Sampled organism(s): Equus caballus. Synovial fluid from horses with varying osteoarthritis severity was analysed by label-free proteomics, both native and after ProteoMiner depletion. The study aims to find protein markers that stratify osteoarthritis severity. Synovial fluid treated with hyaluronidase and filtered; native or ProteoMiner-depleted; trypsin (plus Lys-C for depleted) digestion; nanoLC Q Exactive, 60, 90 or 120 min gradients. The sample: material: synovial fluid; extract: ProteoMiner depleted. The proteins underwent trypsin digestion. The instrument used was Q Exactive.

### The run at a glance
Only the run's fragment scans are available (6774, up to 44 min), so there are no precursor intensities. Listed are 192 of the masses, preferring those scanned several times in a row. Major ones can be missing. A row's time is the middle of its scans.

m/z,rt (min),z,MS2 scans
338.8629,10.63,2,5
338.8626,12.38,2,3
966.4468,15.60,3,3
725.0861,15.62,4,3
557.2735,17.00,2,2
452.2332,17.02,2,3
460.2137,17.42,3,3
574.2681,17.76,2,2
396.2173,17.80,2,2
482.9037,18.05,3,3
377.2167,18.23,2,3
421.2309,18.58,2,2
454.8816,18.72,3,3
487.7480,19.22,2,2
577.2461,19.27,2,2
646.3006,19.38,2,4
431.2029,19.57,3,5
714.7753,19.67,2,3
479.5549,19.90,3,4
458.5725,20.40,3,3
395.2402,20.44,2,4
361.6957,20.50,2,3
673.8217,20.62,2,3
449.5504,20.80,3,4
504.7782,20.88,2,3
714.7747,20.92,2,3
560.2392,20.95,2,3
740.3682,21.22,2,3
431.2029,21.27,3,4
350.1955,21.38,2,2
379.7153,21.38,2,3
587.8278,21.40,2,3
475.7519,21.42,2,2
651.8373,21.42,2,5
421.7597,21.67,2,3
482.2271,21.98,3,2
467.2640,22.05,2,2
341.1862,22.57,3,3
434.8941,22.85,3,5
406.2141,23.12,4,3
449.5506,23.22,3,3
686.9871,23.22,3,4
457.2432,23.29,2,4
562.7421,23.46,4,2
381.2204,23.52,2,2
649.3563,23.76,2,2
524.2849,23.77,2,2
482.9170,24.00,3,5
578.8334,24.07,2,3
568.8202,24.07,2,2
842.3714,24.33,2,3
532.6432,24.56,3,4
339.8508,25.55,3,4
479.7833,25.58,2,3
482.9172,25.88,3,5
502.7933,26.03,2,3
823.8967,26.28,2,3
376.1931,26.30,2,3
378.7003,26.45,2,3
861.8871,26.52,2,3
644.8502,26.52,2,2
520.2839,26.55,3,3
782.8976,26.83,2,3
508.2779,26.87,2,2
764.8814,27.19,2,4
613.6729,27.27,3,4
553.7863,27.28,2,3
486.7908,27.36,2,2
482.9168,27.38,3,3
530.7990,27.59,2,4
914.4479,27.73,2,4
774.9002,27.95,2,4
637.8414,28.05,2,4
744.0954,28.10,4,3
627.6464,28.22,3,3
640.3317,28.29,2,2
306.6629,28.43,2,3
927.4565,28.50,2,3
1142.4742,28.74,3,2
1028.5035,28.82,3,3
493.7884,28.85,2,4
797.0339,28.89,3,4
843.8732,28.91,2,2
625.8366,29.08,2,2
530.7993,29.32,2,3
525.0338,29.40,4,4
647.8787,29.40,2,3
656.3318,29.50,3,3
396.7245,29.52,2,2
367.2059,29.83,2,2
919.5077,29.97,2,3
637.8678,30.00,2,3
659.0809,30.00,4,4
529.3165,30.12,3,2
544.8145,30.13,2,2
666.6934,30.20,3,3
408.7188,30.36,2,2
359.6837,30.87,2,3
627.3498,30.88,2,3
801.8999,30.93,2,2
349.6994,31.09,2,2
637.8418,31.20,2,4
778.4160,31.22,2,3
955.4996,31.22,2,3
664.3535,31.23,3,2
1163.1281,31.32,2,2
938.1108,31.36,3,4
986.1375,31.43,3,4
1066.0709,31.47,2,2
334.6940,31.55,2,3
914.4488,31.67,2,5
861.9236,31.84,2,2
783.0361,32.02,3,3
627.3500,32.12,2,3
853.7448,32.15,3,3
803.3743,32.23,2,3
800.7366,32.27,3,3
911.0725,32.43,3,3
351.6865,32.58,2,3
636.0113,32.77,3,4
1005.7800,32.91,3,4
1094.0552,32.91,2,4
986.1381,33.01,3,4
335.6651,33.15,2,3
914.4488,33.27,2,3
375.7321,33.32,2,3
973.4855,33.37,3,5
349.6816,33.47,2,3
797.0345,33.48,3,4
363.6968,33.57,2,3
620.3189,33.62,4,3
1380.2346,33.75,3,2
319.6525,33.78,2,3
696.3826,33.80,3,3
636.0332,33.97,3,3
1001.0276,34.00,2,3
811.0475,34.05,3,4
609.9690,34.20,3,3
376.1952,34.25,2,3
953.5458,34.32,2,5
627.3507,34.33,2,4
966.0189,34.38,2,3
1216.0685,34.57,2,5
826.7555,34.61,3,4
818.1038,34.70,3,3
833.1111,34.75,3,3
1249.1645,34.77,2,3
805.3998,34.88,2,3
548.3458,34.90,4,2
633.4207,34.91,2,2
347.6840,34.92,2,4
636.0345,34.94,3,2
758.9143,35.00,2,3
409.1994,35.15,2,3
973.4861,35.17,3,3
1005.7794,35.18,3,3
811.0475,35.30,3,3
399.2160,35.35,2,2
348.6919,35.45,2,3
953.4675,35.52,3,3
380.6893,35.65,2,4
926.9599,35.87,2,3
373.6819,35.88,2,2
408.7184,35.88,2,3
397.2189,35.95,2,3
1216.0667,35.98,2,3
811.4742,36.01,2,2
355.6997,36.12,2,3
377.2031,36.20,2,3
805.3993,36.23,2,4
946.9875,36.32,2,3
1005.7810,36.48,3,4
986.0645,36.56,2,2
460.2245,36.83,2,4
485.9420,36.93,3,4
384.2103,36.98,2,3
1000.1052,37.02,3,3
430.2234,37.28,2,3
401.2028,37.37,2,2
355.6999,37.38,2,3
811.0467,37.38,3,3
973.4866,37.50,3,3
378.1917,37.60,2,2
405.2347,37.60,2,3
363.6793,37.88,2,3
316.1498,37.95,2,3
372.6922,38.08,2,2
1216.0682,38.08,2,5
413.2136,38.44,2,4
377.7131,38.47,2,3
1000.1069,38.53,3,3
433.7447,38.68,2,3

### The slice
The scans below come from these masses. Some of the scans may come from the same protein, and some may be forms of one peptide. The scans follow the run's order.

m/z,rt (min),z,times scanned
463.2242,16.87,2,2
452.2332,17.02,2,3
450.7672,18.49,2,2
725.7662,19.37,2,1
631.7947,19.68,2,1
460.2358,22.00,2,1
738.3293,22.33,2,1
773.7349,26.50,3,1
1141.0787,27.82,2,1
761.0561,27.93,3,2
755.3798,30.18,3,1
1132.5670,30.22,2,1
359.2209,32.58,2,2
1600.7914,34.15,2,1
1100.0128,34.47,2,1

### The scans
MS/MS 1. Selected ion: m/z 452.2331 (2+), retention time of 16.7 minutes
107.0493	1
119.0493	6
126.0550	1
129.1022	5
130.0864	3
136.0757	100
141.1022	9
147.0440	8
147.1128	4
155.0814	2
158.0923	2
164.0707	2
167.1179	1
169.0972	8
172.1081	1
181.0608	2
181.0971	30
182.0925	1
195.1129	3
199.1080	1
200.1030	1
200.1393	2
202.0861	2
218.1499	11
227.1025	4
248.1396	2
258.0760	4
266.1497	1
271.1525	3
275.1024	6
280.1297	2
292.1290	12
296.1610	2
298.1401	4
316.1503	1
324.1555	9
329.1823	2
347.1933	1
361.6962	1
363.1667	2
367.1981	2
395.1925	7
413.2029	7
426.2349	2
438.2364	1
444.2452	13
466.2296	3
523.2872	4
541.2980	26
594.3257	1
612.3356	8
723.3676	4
Interpreted peaks: 147.11: y1 | 218.15: y2 | 347.19: y3 | 444.25: y4 | 541.30: y5 | 271.15: y5^2 | 612.34: y6 | 292.13: b2 | 363.17: b3 | 129.10: y1-H2O | 130.09: y1-NH3 | 200.14: y2-H2O | 329.18: y3-H2O | 426.23: y4-H2O | 523.29: y5-H2O | 594.33: y6-H2O | 723.37: y7-NH3 | 361.70: y7-H2O^2 | 275.10: b2-NH3 | 141.10: int AP-CO | 167.12: int PP-CO | 169.10: int AP | 172.11: int QA-CO | 195.11: int PP | 199.11: int PE-CO | 200.10: int QA | 227.10: int PE | 266.15: int APP | 280.13: int PEA-H2O | 298.14: int PEA | 324.16: int PPE | 395.19: int APPE | 136.08: imm Y
Matches:
1. YQAPPEAK (firm)
From: Secretoglobin family 1A member 1 (LOC102150542, A0A3Q2HLK8)

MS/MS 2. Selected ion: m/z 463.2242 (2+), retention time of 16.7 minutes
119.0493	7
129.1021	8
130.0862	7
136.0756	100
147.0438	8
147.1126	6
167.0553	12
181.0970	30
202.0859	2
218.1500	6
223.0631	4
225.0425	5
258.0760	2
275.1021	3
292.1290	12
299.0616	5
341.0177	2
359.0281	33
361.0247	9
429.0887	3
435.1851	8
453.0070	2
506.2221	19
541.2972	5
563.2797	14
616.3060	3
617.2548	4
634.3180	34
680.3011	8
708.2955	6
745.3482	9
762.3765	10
Relative to scan 1, this peptide measures about 21.98 Da heavier. The peaks in common include scan 1's b2, y1 and y2. Shifted by that mass: scan 1's y5 to 563.28, y6 to 634.32.
Interpreted peaks: 147.11: y1 | 218.15: y2 | 563.28: y5 | 634.32: y6 | 762.38: y7 | 292.13: b2 | 708.30: b6 | 129.10: y1-H2O | 130.09: y1-NH3 | 616.31: y6-H2O | 745.35: y7-NH3 | 275.10: b2-NH3 | 680.30: a6 | 136.08: imm Y
Matches:
1. YQAPPEAK with a sodium ion in place of a proton (+21.982 Da); the site is not settled (good)
From: Secretoglobin family 1A member 1 (LOC102150542, A0A3Q2HLK8)

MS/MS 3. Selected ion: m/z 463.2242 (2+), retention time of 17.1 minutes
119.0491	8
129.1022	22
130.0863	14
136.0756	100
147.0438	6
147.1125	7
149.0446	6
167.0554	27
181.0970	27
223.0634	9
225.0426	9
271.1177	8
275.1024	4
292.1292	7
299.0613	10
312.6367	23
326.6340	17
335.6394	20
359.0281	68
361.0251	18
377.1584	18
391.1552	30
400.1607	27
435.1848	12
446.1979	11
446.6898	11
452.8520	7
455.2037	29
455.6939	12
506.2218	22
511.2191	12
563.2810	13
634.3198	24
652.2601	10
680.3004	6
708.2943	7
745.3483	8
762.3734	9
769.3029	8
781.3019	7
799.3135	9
The same precursor as scan 2 and at about the same time. Recurring here: that scan's b2, b6, y1, y5, y6 and y7.
Interpreted peaks: 147.11: y1 | 563.28: y5 | 634.32: y6 | 762.37: y7 | 292.13: b2 | 708.29: b6 | 129.10: y1-H2O | 130.09: y1-NH3 | 745.35: y7-NH3 | 275.10: b2-NH3 | 680.30: a6 | 136.08: imm Y
Matches:
1. YQAPPEAK and a sodium ion in place of a proton (+21.982 Da), position not fixed by the fragments (fair)
2. YQDSREK (speculative)
3. YQESDRK (speculative)
From: Secretoglobin family 1A member 1 (LOC102150542, A0A3Q2HLK8), if the peptide is right

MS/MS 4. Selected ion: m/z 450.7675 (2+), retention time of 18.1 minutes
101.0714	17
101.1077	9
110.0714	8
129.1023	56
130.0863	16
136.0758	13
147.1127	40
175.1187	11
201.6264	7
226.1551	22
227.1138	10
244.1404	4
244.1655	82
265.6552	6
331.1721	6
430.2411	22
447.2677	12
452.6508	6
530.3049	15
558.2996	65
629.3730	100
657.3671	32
Interpreted peaks: 147.11: y1 | 244.17: y2 | 244.14: b2 | 331.17: b3 | 430.24: b4 | 558.30: b5 | 657.37: b6 | 129.10: y1-H2O | 130.09: y1-NH3 | 226.16: y2-H2O | 227.11: b2-NH3 | 530.30: a5 | 629.37: a6 | 101.07: imm Q | 101.11: imm K
Matches:
1. SRSVQVPK (firm)
From: Serpin family A member 3 (SERPINA3, F6ZLR1)

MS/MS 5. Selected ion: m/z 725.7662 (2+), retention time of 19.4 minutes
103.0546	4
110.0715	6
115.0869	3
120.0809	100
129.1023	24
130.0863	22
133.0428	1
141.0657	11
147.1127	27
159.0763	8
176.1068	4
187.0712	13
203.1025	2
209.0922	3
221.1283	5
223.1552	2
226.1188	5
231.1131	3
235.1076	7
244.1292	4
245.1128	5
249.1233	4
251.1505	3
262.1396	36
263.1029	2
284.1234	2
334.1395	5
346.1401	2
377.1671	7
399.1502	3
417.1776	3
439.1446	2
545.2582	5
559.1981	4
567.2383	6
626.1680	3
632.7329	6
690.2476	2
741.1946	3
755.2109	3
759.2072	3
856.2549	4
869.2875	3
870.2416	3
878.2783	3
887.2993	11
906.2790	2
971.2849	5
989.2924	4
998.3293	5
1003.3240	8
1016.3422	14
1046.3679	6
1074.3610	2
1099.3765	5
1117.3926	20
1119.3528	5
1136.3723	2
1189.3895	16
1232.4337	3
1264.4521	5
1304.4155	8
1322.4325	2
Interpreted peaks: 147.11: y1 | 262.14: y2 | 377.17: y3 | 545.26: y5 | 1016.34: y8 | 1117.39: y9 | 559.20: y9^2 | 1264.45: y10 | 632.73: y10^2 | 690.25: y11^2 | 187.07: b2 | 334.14: b3 | 906.28: b7 | 1003.32: b8 | 1074.36: b9 | 1189.39: b10 | 1304.42: b11 | 129.10: y1-H2O | 130.09: y1-NH3 | 244.13: y2-H2O | 245.11: y2-NH3 | 998.33: y8-H2O | 1099.38: y9-H2O | 417.18: b4-H2O | 159.08: a2 | 878.28: a7 | 1046.37: a9 | 221.13: int FT-CO | 231.11: int FT-H2O | 235.11: int DF-CO | 249.12: int FT | 263.10: int DF | 284.12: int PAD | 399.15: int PADD | 120.08: imm F | 133.04: imm C(cam)
Matches:
1. ADFTEC[Carbamidomethyl]C[Carbamidomethyl]PADDK with a sodium ion in place of a proton (+21.982 Da) (unlocalised) (good)
From: Albumin (ALB, P35747)

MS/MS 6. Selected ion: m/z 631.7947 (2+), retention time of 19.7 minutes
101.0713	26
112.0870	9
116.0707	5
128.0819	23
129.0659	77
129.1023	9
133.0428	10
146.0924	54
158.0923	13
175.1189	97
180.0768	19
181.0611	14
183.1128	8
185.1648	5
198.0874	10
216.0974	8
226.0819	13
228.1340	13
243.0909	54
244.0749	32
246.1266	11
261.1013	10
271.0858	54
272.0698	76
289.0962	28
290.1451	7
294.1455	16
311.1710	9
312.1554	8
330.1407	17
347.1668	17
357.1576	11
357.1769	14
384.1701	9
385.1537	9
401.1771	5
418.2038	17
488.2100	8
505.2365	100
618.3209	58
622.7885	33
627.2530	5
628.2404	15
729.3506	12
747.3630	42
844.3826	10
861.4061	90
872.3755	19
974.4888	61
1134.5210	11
Interpreted peaks: 175.12: y1 | 290.15: y2 | 347.17: y3 | 418.20: y4 | 505.24: y5 | 618.32: y6 | 747.36: y7 | 861.41: y8 | 974.49: y9 | 1134.52: y10 | 289.10: b2 | 158.09: y1-NH3 | 330.14: y3-NH3 | 401.18: y4-NH3 | 488.21: y5-NH3 | 729.35: y7-H2O | 844.38: y8-NH3 | 271.09: b2-H2O | 272.07: b2-NH3 | 384.17: b3-H2O | 385.15: b3-NH3 | 627.25: b5-H2O | 628.24: b5-NH3 | 101.07: a1 | 261.10: a2 | 622.79: p-H2O^2 | 129.07: int AG | 198.09: int SAG-H2O | 216.10: int SAG | 228.13: int IN | 357.18: int INE | 112.09: imm R-NH3 | 133.04: imm C(cam)
Matches:
1. QC[Carbamidomethyl]INEISAGDR (firm)
From: Secretoglobin family 1A member 1 (LOC102150542, A0A3Q2HLK8)

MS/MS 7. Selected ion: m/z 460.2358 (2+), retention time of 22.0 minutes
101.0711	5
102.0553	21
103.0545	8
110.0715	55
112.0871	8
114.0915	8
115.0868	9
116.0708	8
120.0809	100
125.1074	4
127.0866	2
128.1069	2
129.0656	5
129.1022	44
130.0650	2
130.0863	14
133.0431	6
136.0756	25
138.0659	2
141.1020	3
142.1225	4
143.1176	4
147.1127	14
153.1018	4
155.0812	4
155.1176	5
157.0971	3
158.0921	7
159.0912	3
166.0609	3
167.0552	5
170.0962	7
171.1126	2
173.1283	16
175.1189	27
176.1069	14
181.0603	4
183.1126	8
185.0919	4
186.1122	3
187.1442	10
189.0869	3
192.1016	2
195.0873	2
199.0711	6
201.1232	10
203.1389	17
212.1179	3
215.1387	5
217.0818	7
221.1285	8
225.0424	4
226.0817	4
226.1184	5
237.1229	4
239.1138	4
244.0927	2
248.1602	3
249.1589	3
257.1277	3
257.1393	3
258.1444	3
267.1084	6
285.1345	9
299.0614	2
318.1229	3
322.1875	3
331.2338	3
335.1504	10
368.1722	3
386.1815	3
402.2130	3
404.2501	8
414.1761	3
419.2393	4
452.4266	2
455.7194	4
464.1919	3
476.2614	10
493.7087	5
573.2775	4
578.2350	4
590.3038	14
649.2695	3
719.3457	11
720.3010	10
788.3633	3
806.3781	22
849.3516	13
Interpreted peaks: 175.12: y1 | 322.19: y2 | 419.24: y3 | 476.26: y4 | 590.30: y5 | 719.35: y6 | 806.38: y7 | 201.12: b2 | 158.09: y1-NH3 | 402.21: y3-NH3 | 573.28: y5-NH3 | 788.36: y7-H2O | 183.11: b2-H2O | 173.13: a2 | 102.06: imm E | 112.09: imm R-NH3 | 120.08: imm F
Matches:
1. LSENGPFR (firm)
From: Lipocalin/cytosolic fatty-acid binding domain-containing protein (LOC106781327, A0A9L0T441)
Likely interfering peptide: FTFHEAANEC[Carbamidomethyl]R, 3+, precursor 461.20. Ions: 335.15: y2 | 464.19: y3 | 578.24: y4 | 649.27: y5 | 849.35: y7

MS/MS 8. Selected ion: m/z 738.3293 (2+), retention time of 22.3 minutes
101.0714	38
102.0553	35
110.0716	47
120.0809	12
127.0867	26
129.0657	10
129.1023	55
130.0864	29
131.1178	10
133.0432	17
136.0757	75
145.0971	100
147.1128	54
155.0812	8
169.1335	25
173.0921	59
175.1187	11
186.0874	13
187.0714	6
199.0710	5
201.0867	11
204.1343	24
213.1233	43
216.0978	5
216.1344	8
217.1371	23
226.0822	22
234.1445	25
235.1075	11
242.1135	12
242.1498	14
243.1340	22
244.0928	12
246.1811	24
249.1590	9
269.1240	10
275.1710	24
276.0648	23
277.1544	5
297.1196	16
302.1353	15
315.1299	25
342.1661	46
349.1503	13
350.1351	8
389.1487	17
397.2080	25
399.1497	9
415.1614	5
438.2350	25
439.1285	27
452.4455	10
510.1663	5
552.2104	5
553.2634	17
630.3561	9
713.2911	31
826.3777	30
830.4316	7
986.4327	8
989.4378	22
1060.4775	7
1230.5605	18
Interpreted peaks: 147.11: y1 | 204.13: y2 | 275.17: y3 | 438.24: y4 | 553.26: y5 | 713.29: y6 | 826.38: y7 | 989.44: y8 | 1060.48: y9 | 173.09: b2 | 302.14: b3 | 129.10: y1-H2O | 130.09: y1-NH3 | 155.08: b2-H2O | 399.15: b4-NH3 | 145.10: a2 | 297.12: int AEN-H2O | 315.13: int AEN | 349.15: int NAY | 350.14: int DYA | 389.15: int IC[Carbamidomethyl]D | 439.13: int C[Carbamidomethyl]DY | 510.17: int C[Carbamidomethyl]DYA | 552.21: int YIC[Carbamidomethyl]D | 102.06: imm E | 133.04: imm C(cam) | 136.08: imm Y
Matches:
1. TAENAYIC[Carbamidomethyl]DYAGK (firm)
From: Lipocalin/cytosolic fatty-acid binding domain-containing protein (LOC106781327, A0A9L0T441)

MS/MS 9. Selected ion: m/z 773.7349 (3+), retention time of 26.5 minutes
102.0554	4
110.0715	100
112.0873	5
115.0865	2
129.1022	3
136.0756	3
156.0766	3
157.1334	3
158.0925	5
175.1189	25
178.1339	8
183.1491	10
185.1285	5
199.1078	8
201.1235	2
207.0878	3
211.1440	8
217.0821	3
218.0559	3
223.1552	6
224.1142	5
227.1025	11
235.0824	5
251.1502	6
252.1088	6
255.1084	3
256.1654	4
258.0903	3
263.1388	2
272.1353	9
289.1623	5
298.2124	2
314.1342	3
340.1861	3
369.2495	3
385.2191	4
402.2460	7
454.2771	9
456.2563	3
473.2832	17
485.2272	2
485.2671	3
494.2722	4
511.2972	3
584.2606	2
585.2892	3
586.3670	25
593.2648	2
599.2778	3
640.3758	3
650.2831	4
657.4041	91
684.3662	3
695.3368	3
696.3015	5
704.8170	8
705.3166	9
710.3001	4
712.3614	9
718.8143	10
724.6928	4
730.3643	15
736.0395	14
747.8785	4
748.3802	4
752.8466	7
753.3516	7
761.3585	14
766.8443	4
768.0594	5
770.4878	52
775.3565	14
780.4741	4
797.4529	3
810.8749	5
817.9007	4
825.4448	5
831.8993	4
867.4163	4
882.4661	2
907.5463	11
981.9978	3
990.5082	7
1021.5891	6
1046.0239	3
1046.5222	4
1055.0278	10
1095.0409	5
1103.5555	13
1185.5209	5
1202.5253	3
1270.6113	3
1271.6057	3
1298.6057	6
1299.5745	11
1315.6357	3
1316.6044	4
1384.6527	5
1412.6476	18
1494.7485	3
Interpreted peaks: 175.12: y1 | 289.16: y2 | 402.25: y3 | 473.28: y4 | 586.37: y5 | 657.40: y6 | 770.49: y7 | 907.55: y8 | 454.28: y8^2 | 1021.59: y9 | 511.30: y9^2 | 1494.75: y13 | 747.88: y13^2 | 882.47: y15^2 | 990.51: y17^2 | 1055.03: y18^2 | 1103.56: y19^2 | 736.04: y19^3 | 211.14: b2 | 340.19: b3 | 712.36: b6 | 825.44: b7 | 585.29: b10^2 | 1298.61: b11 | 1412.65: b12 | 775.36: b13^2 | 831.90: b14^2 | 867.42: b15^2 | 158.09: y1-NH3 | 272.14: y2-NH3 | 385.22: y3-NH3 | 456.26: y4-NH3 | 640.38: y6-NH3 | 982.00: y17-NH3^2 | 1046.02: y18-H2O^2 | 1046.52: y18-NH3^2 | 1095.04: y19-NH3^2 | 695.34: b6-NH3 | 766.84: b13-NH3^2 | 183.15: a2 | 684.37: a6 | 797.45: a7 | 1270.61: a11 | 1384.65: a12 | 768.06: p-NH3^3 | 157.13: int LA-CO | 185.13: int LA | 199.11: int PE-CO | 217.08: int ES | 223.16: int HL-CO | 224.11: int NH-CO | 227.10: int PE | 251.15: int HL | 252.11: int NH | 256.17: int ALA | 258.09: int PC[Carbamidomethyl] | 298.21: int LAL | 314.13: int PES | 369.25: int LALA | 599.28: int PESER | 102.06: imm E | 110.07: imm H | 112.09: imm R-NH3 | 748.38: y13^2+i | 1271.61: a11+i
Matches:
1. LPESERLPC[Carbamidomethyl]SENHLALALNR (firm)
From: Albumin (ALB, P35747)

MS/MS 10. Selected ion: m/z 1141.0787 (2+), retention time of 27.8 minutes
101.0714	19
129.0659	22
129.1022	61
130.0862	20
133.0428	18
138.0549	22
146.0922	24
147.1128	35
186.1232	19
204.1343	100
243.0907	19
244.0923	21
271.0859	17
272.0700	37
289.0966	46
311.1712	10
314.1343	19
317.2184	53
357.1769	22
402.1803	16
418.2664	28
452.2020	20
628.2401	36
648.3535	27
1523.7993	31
Interpreted peaks: 147.11: y1 | 204.13: y2 | 317.22: y3 | 418.27: y4 | 648.35: y6 | 1523.80: y14 | 289.10: b2 | 402.18: b3 | 129.10: y1-H2O | 130.09: y1-NH3 | 186.12: y2-H2O | 271.09: b2-H2O | 272.07: b2-NH3 | 628.24: b5-NH3 | 101.07: a1 | 129.07: int AG | 244.09: int NE | 357.18: int INE | 133.04: imm C(cam)
Matches:
1. QC[Carbamidomethyl]INEISAGDRYIITETLGK (good)
From: Secretoglobin family 1A member 1 (LOC102150542, A0A3Q2HLK8)

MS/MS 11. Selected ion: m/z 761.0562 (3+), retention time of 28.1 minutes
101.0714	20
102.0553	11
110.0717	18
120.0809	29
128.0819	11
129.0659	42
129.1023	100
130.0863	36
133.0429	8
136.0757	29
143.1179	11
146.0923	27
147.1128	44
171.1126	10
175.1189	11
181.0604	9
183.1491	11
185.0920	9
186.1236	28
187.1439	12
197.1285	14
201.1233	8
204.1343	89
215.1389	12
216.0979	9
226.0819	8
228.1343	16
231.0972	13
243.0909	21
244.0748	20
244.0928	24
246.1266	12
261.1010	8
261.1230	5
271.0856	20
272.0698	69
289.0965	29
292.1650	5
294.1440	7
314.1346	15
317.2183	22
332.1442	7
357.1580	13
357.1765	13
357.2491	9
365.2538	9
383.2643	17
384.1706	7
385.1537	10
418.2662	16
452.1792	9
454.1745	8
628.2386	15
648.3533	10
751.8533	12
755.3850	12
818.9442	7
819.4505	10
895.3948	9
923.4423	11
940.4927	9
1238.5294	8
The same neutral mass as scan 10, at another charge and at about the same time. Recurring here: scan 10's b2, y1, y2, y3, y4 and y6.
Interpreted peaks: 147.11: y1 | 204.13: y2 | 317.22: y3 | 418.27: y4 | 648.35: y6 | 818.94: y15^2 | 940.49: y17^2 | 289.10: b2 | 129.10: y1-H2O | 130.09: y1-NH3 | 186.12: y2-H2O | 201.12: y4-NH3^2 | 271.09: b2-H2O | 272.07: b2-NH3 | 384.17: b3-H2O | 385.15: b3-NH3 | 628.24: b5-NH3 | 751.85: b13-H2O^2 | 923.44: b16-H2O^2 | 101.07: a1 | 261.10: a2 | 755.39: p-NH3^3 | 129.07: int AG | 143.12: int LG-CO | 171.11: int LG | 187.14: int IT-CO | 197.13: int IT-H2O | 215.14: int IT | 216.10: int SAG | 226.08: int NE-H2O | 228.13: int IN | 231.10: int TE | 244.09: int NE | 314.13: int TET-H2O | 332.14: int TET | 357.18: int INE | 102.06: imm E | 133.04: imm C(cam) | 136.08: imm Y | 819.45: y15^2+i
Matches:
1. QC[Carbamidomethyl]INEISAGDRYIITETLGK (good)
From: Secretoglobin family 1A member 1 (LOC102150542, A0A3Q2HLK8)

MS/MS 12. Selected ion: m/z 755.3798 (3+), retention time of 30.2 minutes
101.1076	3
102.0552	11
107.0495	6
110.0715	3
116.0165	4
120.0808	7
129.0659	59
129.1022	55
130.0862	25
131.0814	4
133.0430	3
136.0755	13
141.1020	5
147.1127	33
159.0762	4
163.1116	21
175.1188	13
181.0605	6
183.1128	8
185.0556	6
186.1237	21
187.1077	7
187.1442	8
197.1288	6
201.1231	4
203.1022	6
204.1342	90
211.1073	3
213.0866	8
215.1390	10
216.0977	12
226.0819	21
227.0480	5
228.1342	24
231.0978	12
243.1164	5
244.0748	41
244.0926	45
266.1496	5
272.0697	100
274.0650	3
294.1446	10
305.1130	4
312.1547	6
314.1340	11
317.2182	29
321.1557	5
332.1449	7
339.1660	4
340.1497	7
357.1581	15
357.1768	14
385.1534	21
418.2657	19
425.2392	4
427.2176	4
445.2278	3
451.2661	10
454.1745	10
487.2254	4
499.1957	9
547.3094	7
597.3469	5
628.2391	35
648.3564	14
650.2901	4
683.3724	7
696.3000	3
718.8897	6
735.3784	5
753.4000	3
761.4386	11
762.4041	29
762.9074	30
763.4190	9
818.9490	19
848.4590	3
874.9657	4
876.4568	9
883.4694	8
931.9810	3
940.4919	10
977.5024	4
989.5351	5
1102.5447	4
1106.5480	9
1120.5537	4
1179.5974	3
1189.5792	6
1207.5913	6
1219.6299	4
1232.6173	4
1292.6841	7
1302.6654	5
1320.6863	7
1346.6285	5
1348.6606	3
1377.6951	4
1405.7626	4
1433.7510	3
Relative to scan 10, this peptide measures about 17.03 Da lighter. Recurring here: that scan's y1, y2, y3, y4 and y6. Moved by the same mass: that scan's b2 to 272.07, b3 to 385.15.
Interpreted peaks: 147.11: y1 | 204.13: y2 | 317.22: y3 | 418.27: y4 | 547.31: y5 | 648.36: y6 | 761.44: y7 | 597.35: y10^2 | 683.37: y12^2 | 718.89: y13^2 | 762.40: y14^2 | 818.95: y15^2 | 883.47: y16^2 | 940.49: y17^2 | 272.07: b2 | 385.15: b3 | 499.20: b4 | 628.24: b5 | 129.10: y1-H2O | 130.09: y1-NH3 | 186.12: y2-H2O | 187.11: y2-NH3 | 201.12: y4-NH3^2 | 753.40: y14-H2O^2 | 931.98: y17-NH3^2 | 244.07: a2 | 357.16: a3 | 129.07: int AG | 131.08: int SA-CO | 159.08: int SA | 187.14: int IT-CO | 197.13: int IT-H2O | 203.10: int TE-CO | 213.09: int TE-H2O | 215.14: int IT | 216.10: int SAG | 226.08: int NE-H2O | 228.13: int IN | 231.10: int TE | 244.09: int NE | 314.13: int TET-H2O | 332.14: int TET | 339.17: int INE-H2O | 357.18: int INE | 445.23: int ITET | 101.11: imm K | 102.06: imm E | 133.04: imm C(cam) | 136.08: imm Y | 762.91: y14^2+i
Matches:
1. [Gln->pyro-Glu]-QC[Carbamidomethyl]INEISAGDRYIITETLGK (firm)
From: Secretoglobin family 1A member 1 (LOC102150542, A0A3Q2HLK8)

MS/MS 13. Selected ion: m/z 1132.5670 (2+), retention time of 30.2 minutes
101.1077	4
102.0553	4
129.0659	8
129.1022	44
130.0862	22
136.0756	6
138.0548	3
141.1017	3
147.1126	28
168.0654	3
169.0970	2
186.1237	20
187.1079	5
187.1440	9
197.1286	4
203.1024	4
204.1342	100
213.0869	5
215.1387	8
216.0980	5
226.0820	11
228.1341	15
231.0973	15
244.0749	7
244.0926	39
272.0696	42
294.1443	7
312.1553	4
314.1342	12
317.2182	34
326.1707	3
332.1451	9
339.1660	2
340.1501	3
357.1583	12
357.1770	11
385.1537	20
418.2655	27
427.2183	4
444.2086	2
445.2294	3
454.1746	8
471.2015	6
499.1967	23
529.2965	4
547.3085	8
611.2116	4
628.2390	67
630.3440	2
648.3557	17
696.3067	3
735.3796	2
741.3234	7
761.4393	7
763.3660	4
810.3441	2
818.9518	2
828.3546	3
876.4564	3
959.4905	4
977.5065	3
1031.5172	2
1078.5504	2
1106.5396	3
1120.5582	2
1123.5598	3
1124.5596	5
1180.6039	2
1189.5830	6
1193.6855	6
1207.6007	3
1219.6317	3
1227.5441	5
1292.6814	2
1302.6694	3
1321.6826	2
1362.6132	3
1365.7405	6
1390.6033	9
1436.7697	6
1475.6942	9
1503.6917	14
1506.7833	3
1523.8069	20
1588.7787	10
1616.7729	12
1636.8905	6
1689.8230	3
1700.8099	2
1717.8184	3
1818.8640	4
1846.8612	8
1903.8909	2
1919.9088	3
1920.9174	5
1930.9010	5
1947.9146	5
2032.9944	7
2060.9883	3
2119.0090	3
Same neutral mass as scan 12, at another charge and at about the same time. Shared peaks include that scan's y1, y2, y3, y4, y5, y6, y7 and y15^2.
Interpreted peaks: 147.11: y1 | 204.13: y2 | 317.22: y3 | 418.27: y4 | 547.31: y5 | 648.36: y6 | 761.44: y7 | 1193.69: y10 | 1365.74: y12 | 1436.77: y13 | 1523.81: y14 | 1636.89: y15 | 818.95: y15^2 | 272.07: b2 | 385.15: b3 | 499.20: b4 | 628.24: b5 | 741.32: b6 | 828.35: b7 | 1227.54: b11 | 1390.60: b12 | 1503.69: b13 | 1616.77: b14 | 1717.82: b15 | 1846.86: b16 | 1947.91: b17 | 2060.99: b18 | 129.10: y1-H2O | 130.09: y1-NH3 | 186.12: y2-H2O | 187.11: y2-NH3 | 529.30: y5-H2O | 630.34: y6-H2O | 1506.78: y14-NH3 | 611.21: b5-NH3 | 810.34: b7-H2O | 244.07: a2 | 357.16: a3 | 471.20: a4 | 1362.61: a12 | 1475.69: a13 | 1588.78: a14 | 1689.82: a15 | 1818.86: a16 | 1919.91: a17 | 2032.99: a18 | 1123.56: p-H2O^2 | 129.07: int AG | 187.14: int IT-CO | 197.13: int IT-H2O | 203.10: int TE-CO | 213.09: int TE-H2O | 215.14: int IT | 216.10: int SAG | 226.08: int NE-H2O | 228.13: int IN | 231.10: int TE | 244.09: int NE | 314.13: int TET-H2O | 332.15: int TET | 339.17: int INE-H2O | 357.18: int INE | 444.21: int NEIS | 445.23: int ITET | 101.11: imm K | 102.06: imm E | 136.08: imm Y | 1920.92: a17+i
Matches:
1. [Gln->pyro-Glu]-QC[Carbamidomethyl]INEISAGDRYIITETLGK (firm)
From: Secretoglobin family 1A member 1 (LOC102150542, A0A3Q2HLK8)

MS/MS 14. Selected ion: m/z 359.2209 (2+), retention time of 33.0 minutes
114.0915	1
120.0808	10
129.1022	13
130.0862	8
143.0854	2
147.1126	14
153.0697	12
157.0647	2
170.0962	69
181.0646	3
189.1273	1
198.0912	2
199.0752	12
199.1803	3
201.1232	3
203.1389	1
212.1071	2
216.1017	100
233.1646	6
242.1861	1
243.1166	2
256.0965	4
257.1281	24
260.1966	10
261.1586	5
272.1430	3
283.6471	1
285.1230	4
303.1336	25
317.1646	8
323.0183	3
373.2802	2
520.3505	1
Interpreted peaks: -
Matches: no reliable match

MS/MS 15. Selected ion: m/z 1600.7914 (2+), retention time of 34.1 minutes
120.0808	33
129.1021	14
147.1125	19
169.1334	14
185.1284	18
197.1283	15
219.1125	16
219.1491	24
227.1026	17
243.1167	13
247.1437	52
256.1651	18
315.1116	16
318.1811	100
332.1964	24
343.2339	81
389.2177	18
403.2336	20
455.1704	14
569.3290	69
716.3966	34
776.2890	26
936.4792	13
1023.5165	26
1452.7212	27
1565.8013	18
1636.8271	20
Interpreted peaks: 147.11: y1 | 343.23: y3 | 569.33: y5 | 716.40: y6 | 936.48: y8 | 1023.52: y9 | 1452.72: y13 | 1565.80: y14 | 1636.83: y15 | 247.14: b2 | 318.18: b3 | 129.10: y1-H2O | 219.15: a2 | 169.13: int PV-CO | 185.13: int AL | 197.13: int PV | 219.11: int FA | 227.10: int PE | 256.17: int ALA | 315.11: int PGC[Carbamidomethyl] | 332.20: int FAL | 403.23: int FALA | 120.08: imm F
Matches:
1. VFALAPGC[Carbamidomethyl]GTTSDSTVALGC[Carbamidomethyl]LVSGYFPEPVK (good)
From: Immunoglobulin heavy constant mu (IGHM, A0A3Q2I9S7)

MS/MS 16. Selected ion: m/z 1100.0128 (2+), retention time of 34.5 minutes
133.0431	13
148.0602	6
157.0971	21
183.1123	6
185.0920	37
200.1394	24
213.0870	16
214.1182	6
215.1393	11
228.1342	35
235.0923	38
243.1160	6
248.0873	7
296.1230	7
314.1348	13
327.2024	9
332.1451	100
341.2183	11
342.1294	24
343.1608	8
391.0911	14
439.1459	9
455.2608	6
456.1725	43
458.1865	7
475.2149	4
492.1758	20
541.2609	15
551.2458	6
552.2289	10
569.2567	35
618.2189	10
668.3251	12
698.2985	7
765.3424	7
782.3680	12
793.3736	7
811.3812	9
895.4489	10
Interpreted peaks: 148.06: y1 | 235.09: y2 | 332.15: y3 | 492.18: y4 | 698.30: b6 | 811.38: b7 | 314.13: y3-H2O | 793.37: b7-H2O | 215.14: a2 | 327.20: int NIV | 341.22: int NII | 342.13: int PDE | 343.16: int NID | 391.09: int DDC[Carbamidomethyl] | 455.26: int NIIN | 456.17: int PDEN | 458.19: int NIDD | 569.26: int PDENI | 668.33: int PDENIV | 133.04: imm C(cam)
Matches:
1. EIPDENIVNIINIDDC[Carbamidomethyl]PSE (good)
From: Lipocalin/cytosolic fatty-acid binding domain-containing protein (LOC106781327, A0A9L0T441)

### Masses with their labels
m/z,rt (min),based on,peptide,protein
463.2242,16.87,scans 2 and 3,"YQAPPEAK, carrying a sodium ion in place of a proton (+21.982 Da) at an undetermined site",Secretoglobin family 1A member 1 (A0A3Q2HLK8)
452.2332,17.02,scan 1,YQAPPEAK,Secretoglobin family 1A member 1 (A0A3Q2HLK8)
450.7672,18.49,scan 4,SRSVQVPK,SERPINA3
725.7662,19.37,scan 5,ADFTEC[Carbamidomethyl]C[Carbamidomethyl]PADDK with a sodium ion in place of a proton (+21.982 Da) (unlocalised),ALB
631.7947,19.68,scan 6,QC[Carbamidomethyl]INEISAGDR,Secretoglobin family 1A member 1 (A0A3Q2HLK8)
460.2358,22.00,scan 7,LSENGPFR,Lipocalin/cytosolic fatty-acid binding domain-containing protein (A0A9L0T441)
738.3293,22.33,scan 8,TAENAYIC[Carbamidomethyl]DYAGK,Lipocalin/cytosolic fatty-acid binding domain-containing protein (A0A9L0T441)
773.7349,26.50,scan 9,LPESERLPC[Carbamidomethyl]SENHLALALNR,ALB
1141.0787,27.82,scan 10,QC[Carbamidomethyl]INEISAGDRYIITETLGK,Secretoglobin family 1A member 1 (A0A3Q2HLK8)
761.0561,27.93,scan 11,QC[Carbamidomethyl]INEISAGDRYIITETLGK,Secretoglobin family 1A member 1 (A0A3Q2HLK8)
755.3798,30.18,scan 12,[Gln->pyro-Glu]-QC[Carbamidomethyl]INEISAGDRYIITETLGK,Secretoglobin family 1A member 1 (A0A3Q2HLK8)
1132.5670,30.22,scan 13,[Gln->pyro-Glu]-QC[Carbamidomethyl]INEISAGDRYIITETLGK,Secretoglobin family 1A member 1 (A0A3Q2HLK8)
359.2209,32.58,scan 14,unassigned,-
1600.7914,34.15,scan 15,VFALAPGC[Carbamidomethyl]GTTSDSTVALGC[Carbamidomethyl]LVSGYFPEPVK,IGHM
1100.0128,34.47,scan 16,EIPDENIVNIINIDDC[Carbamidomethyl]PSE,Lipocalin/cytosolic fatty-acid binding domain-containing protein (A0A9L0T441)

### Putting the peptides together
- Scans 1, 2, 6, 10, 11, 12 and 13: 3 peptides of Secretoglobin family 1A member 1 (LOC102150542, A0A3Q2HLK8). These scans cover residues 49-56 and 64-83 of its 90 residues. Scan 3 may belong here too.
- Scans 5 and 9: 2 peptides of Albumin (ALB, P35747). These scans cover residues 186-197 and 463-482 of its 607 residues.
- Scans 7, 8 and 16: 3 peptides of Lipocalin/cytosolic fatty-acid binding domain-containing protein (LOC106781327, A0A9L0T441). These scans cover residues 77-84, 121-133 and 188-206 of its 206 residues.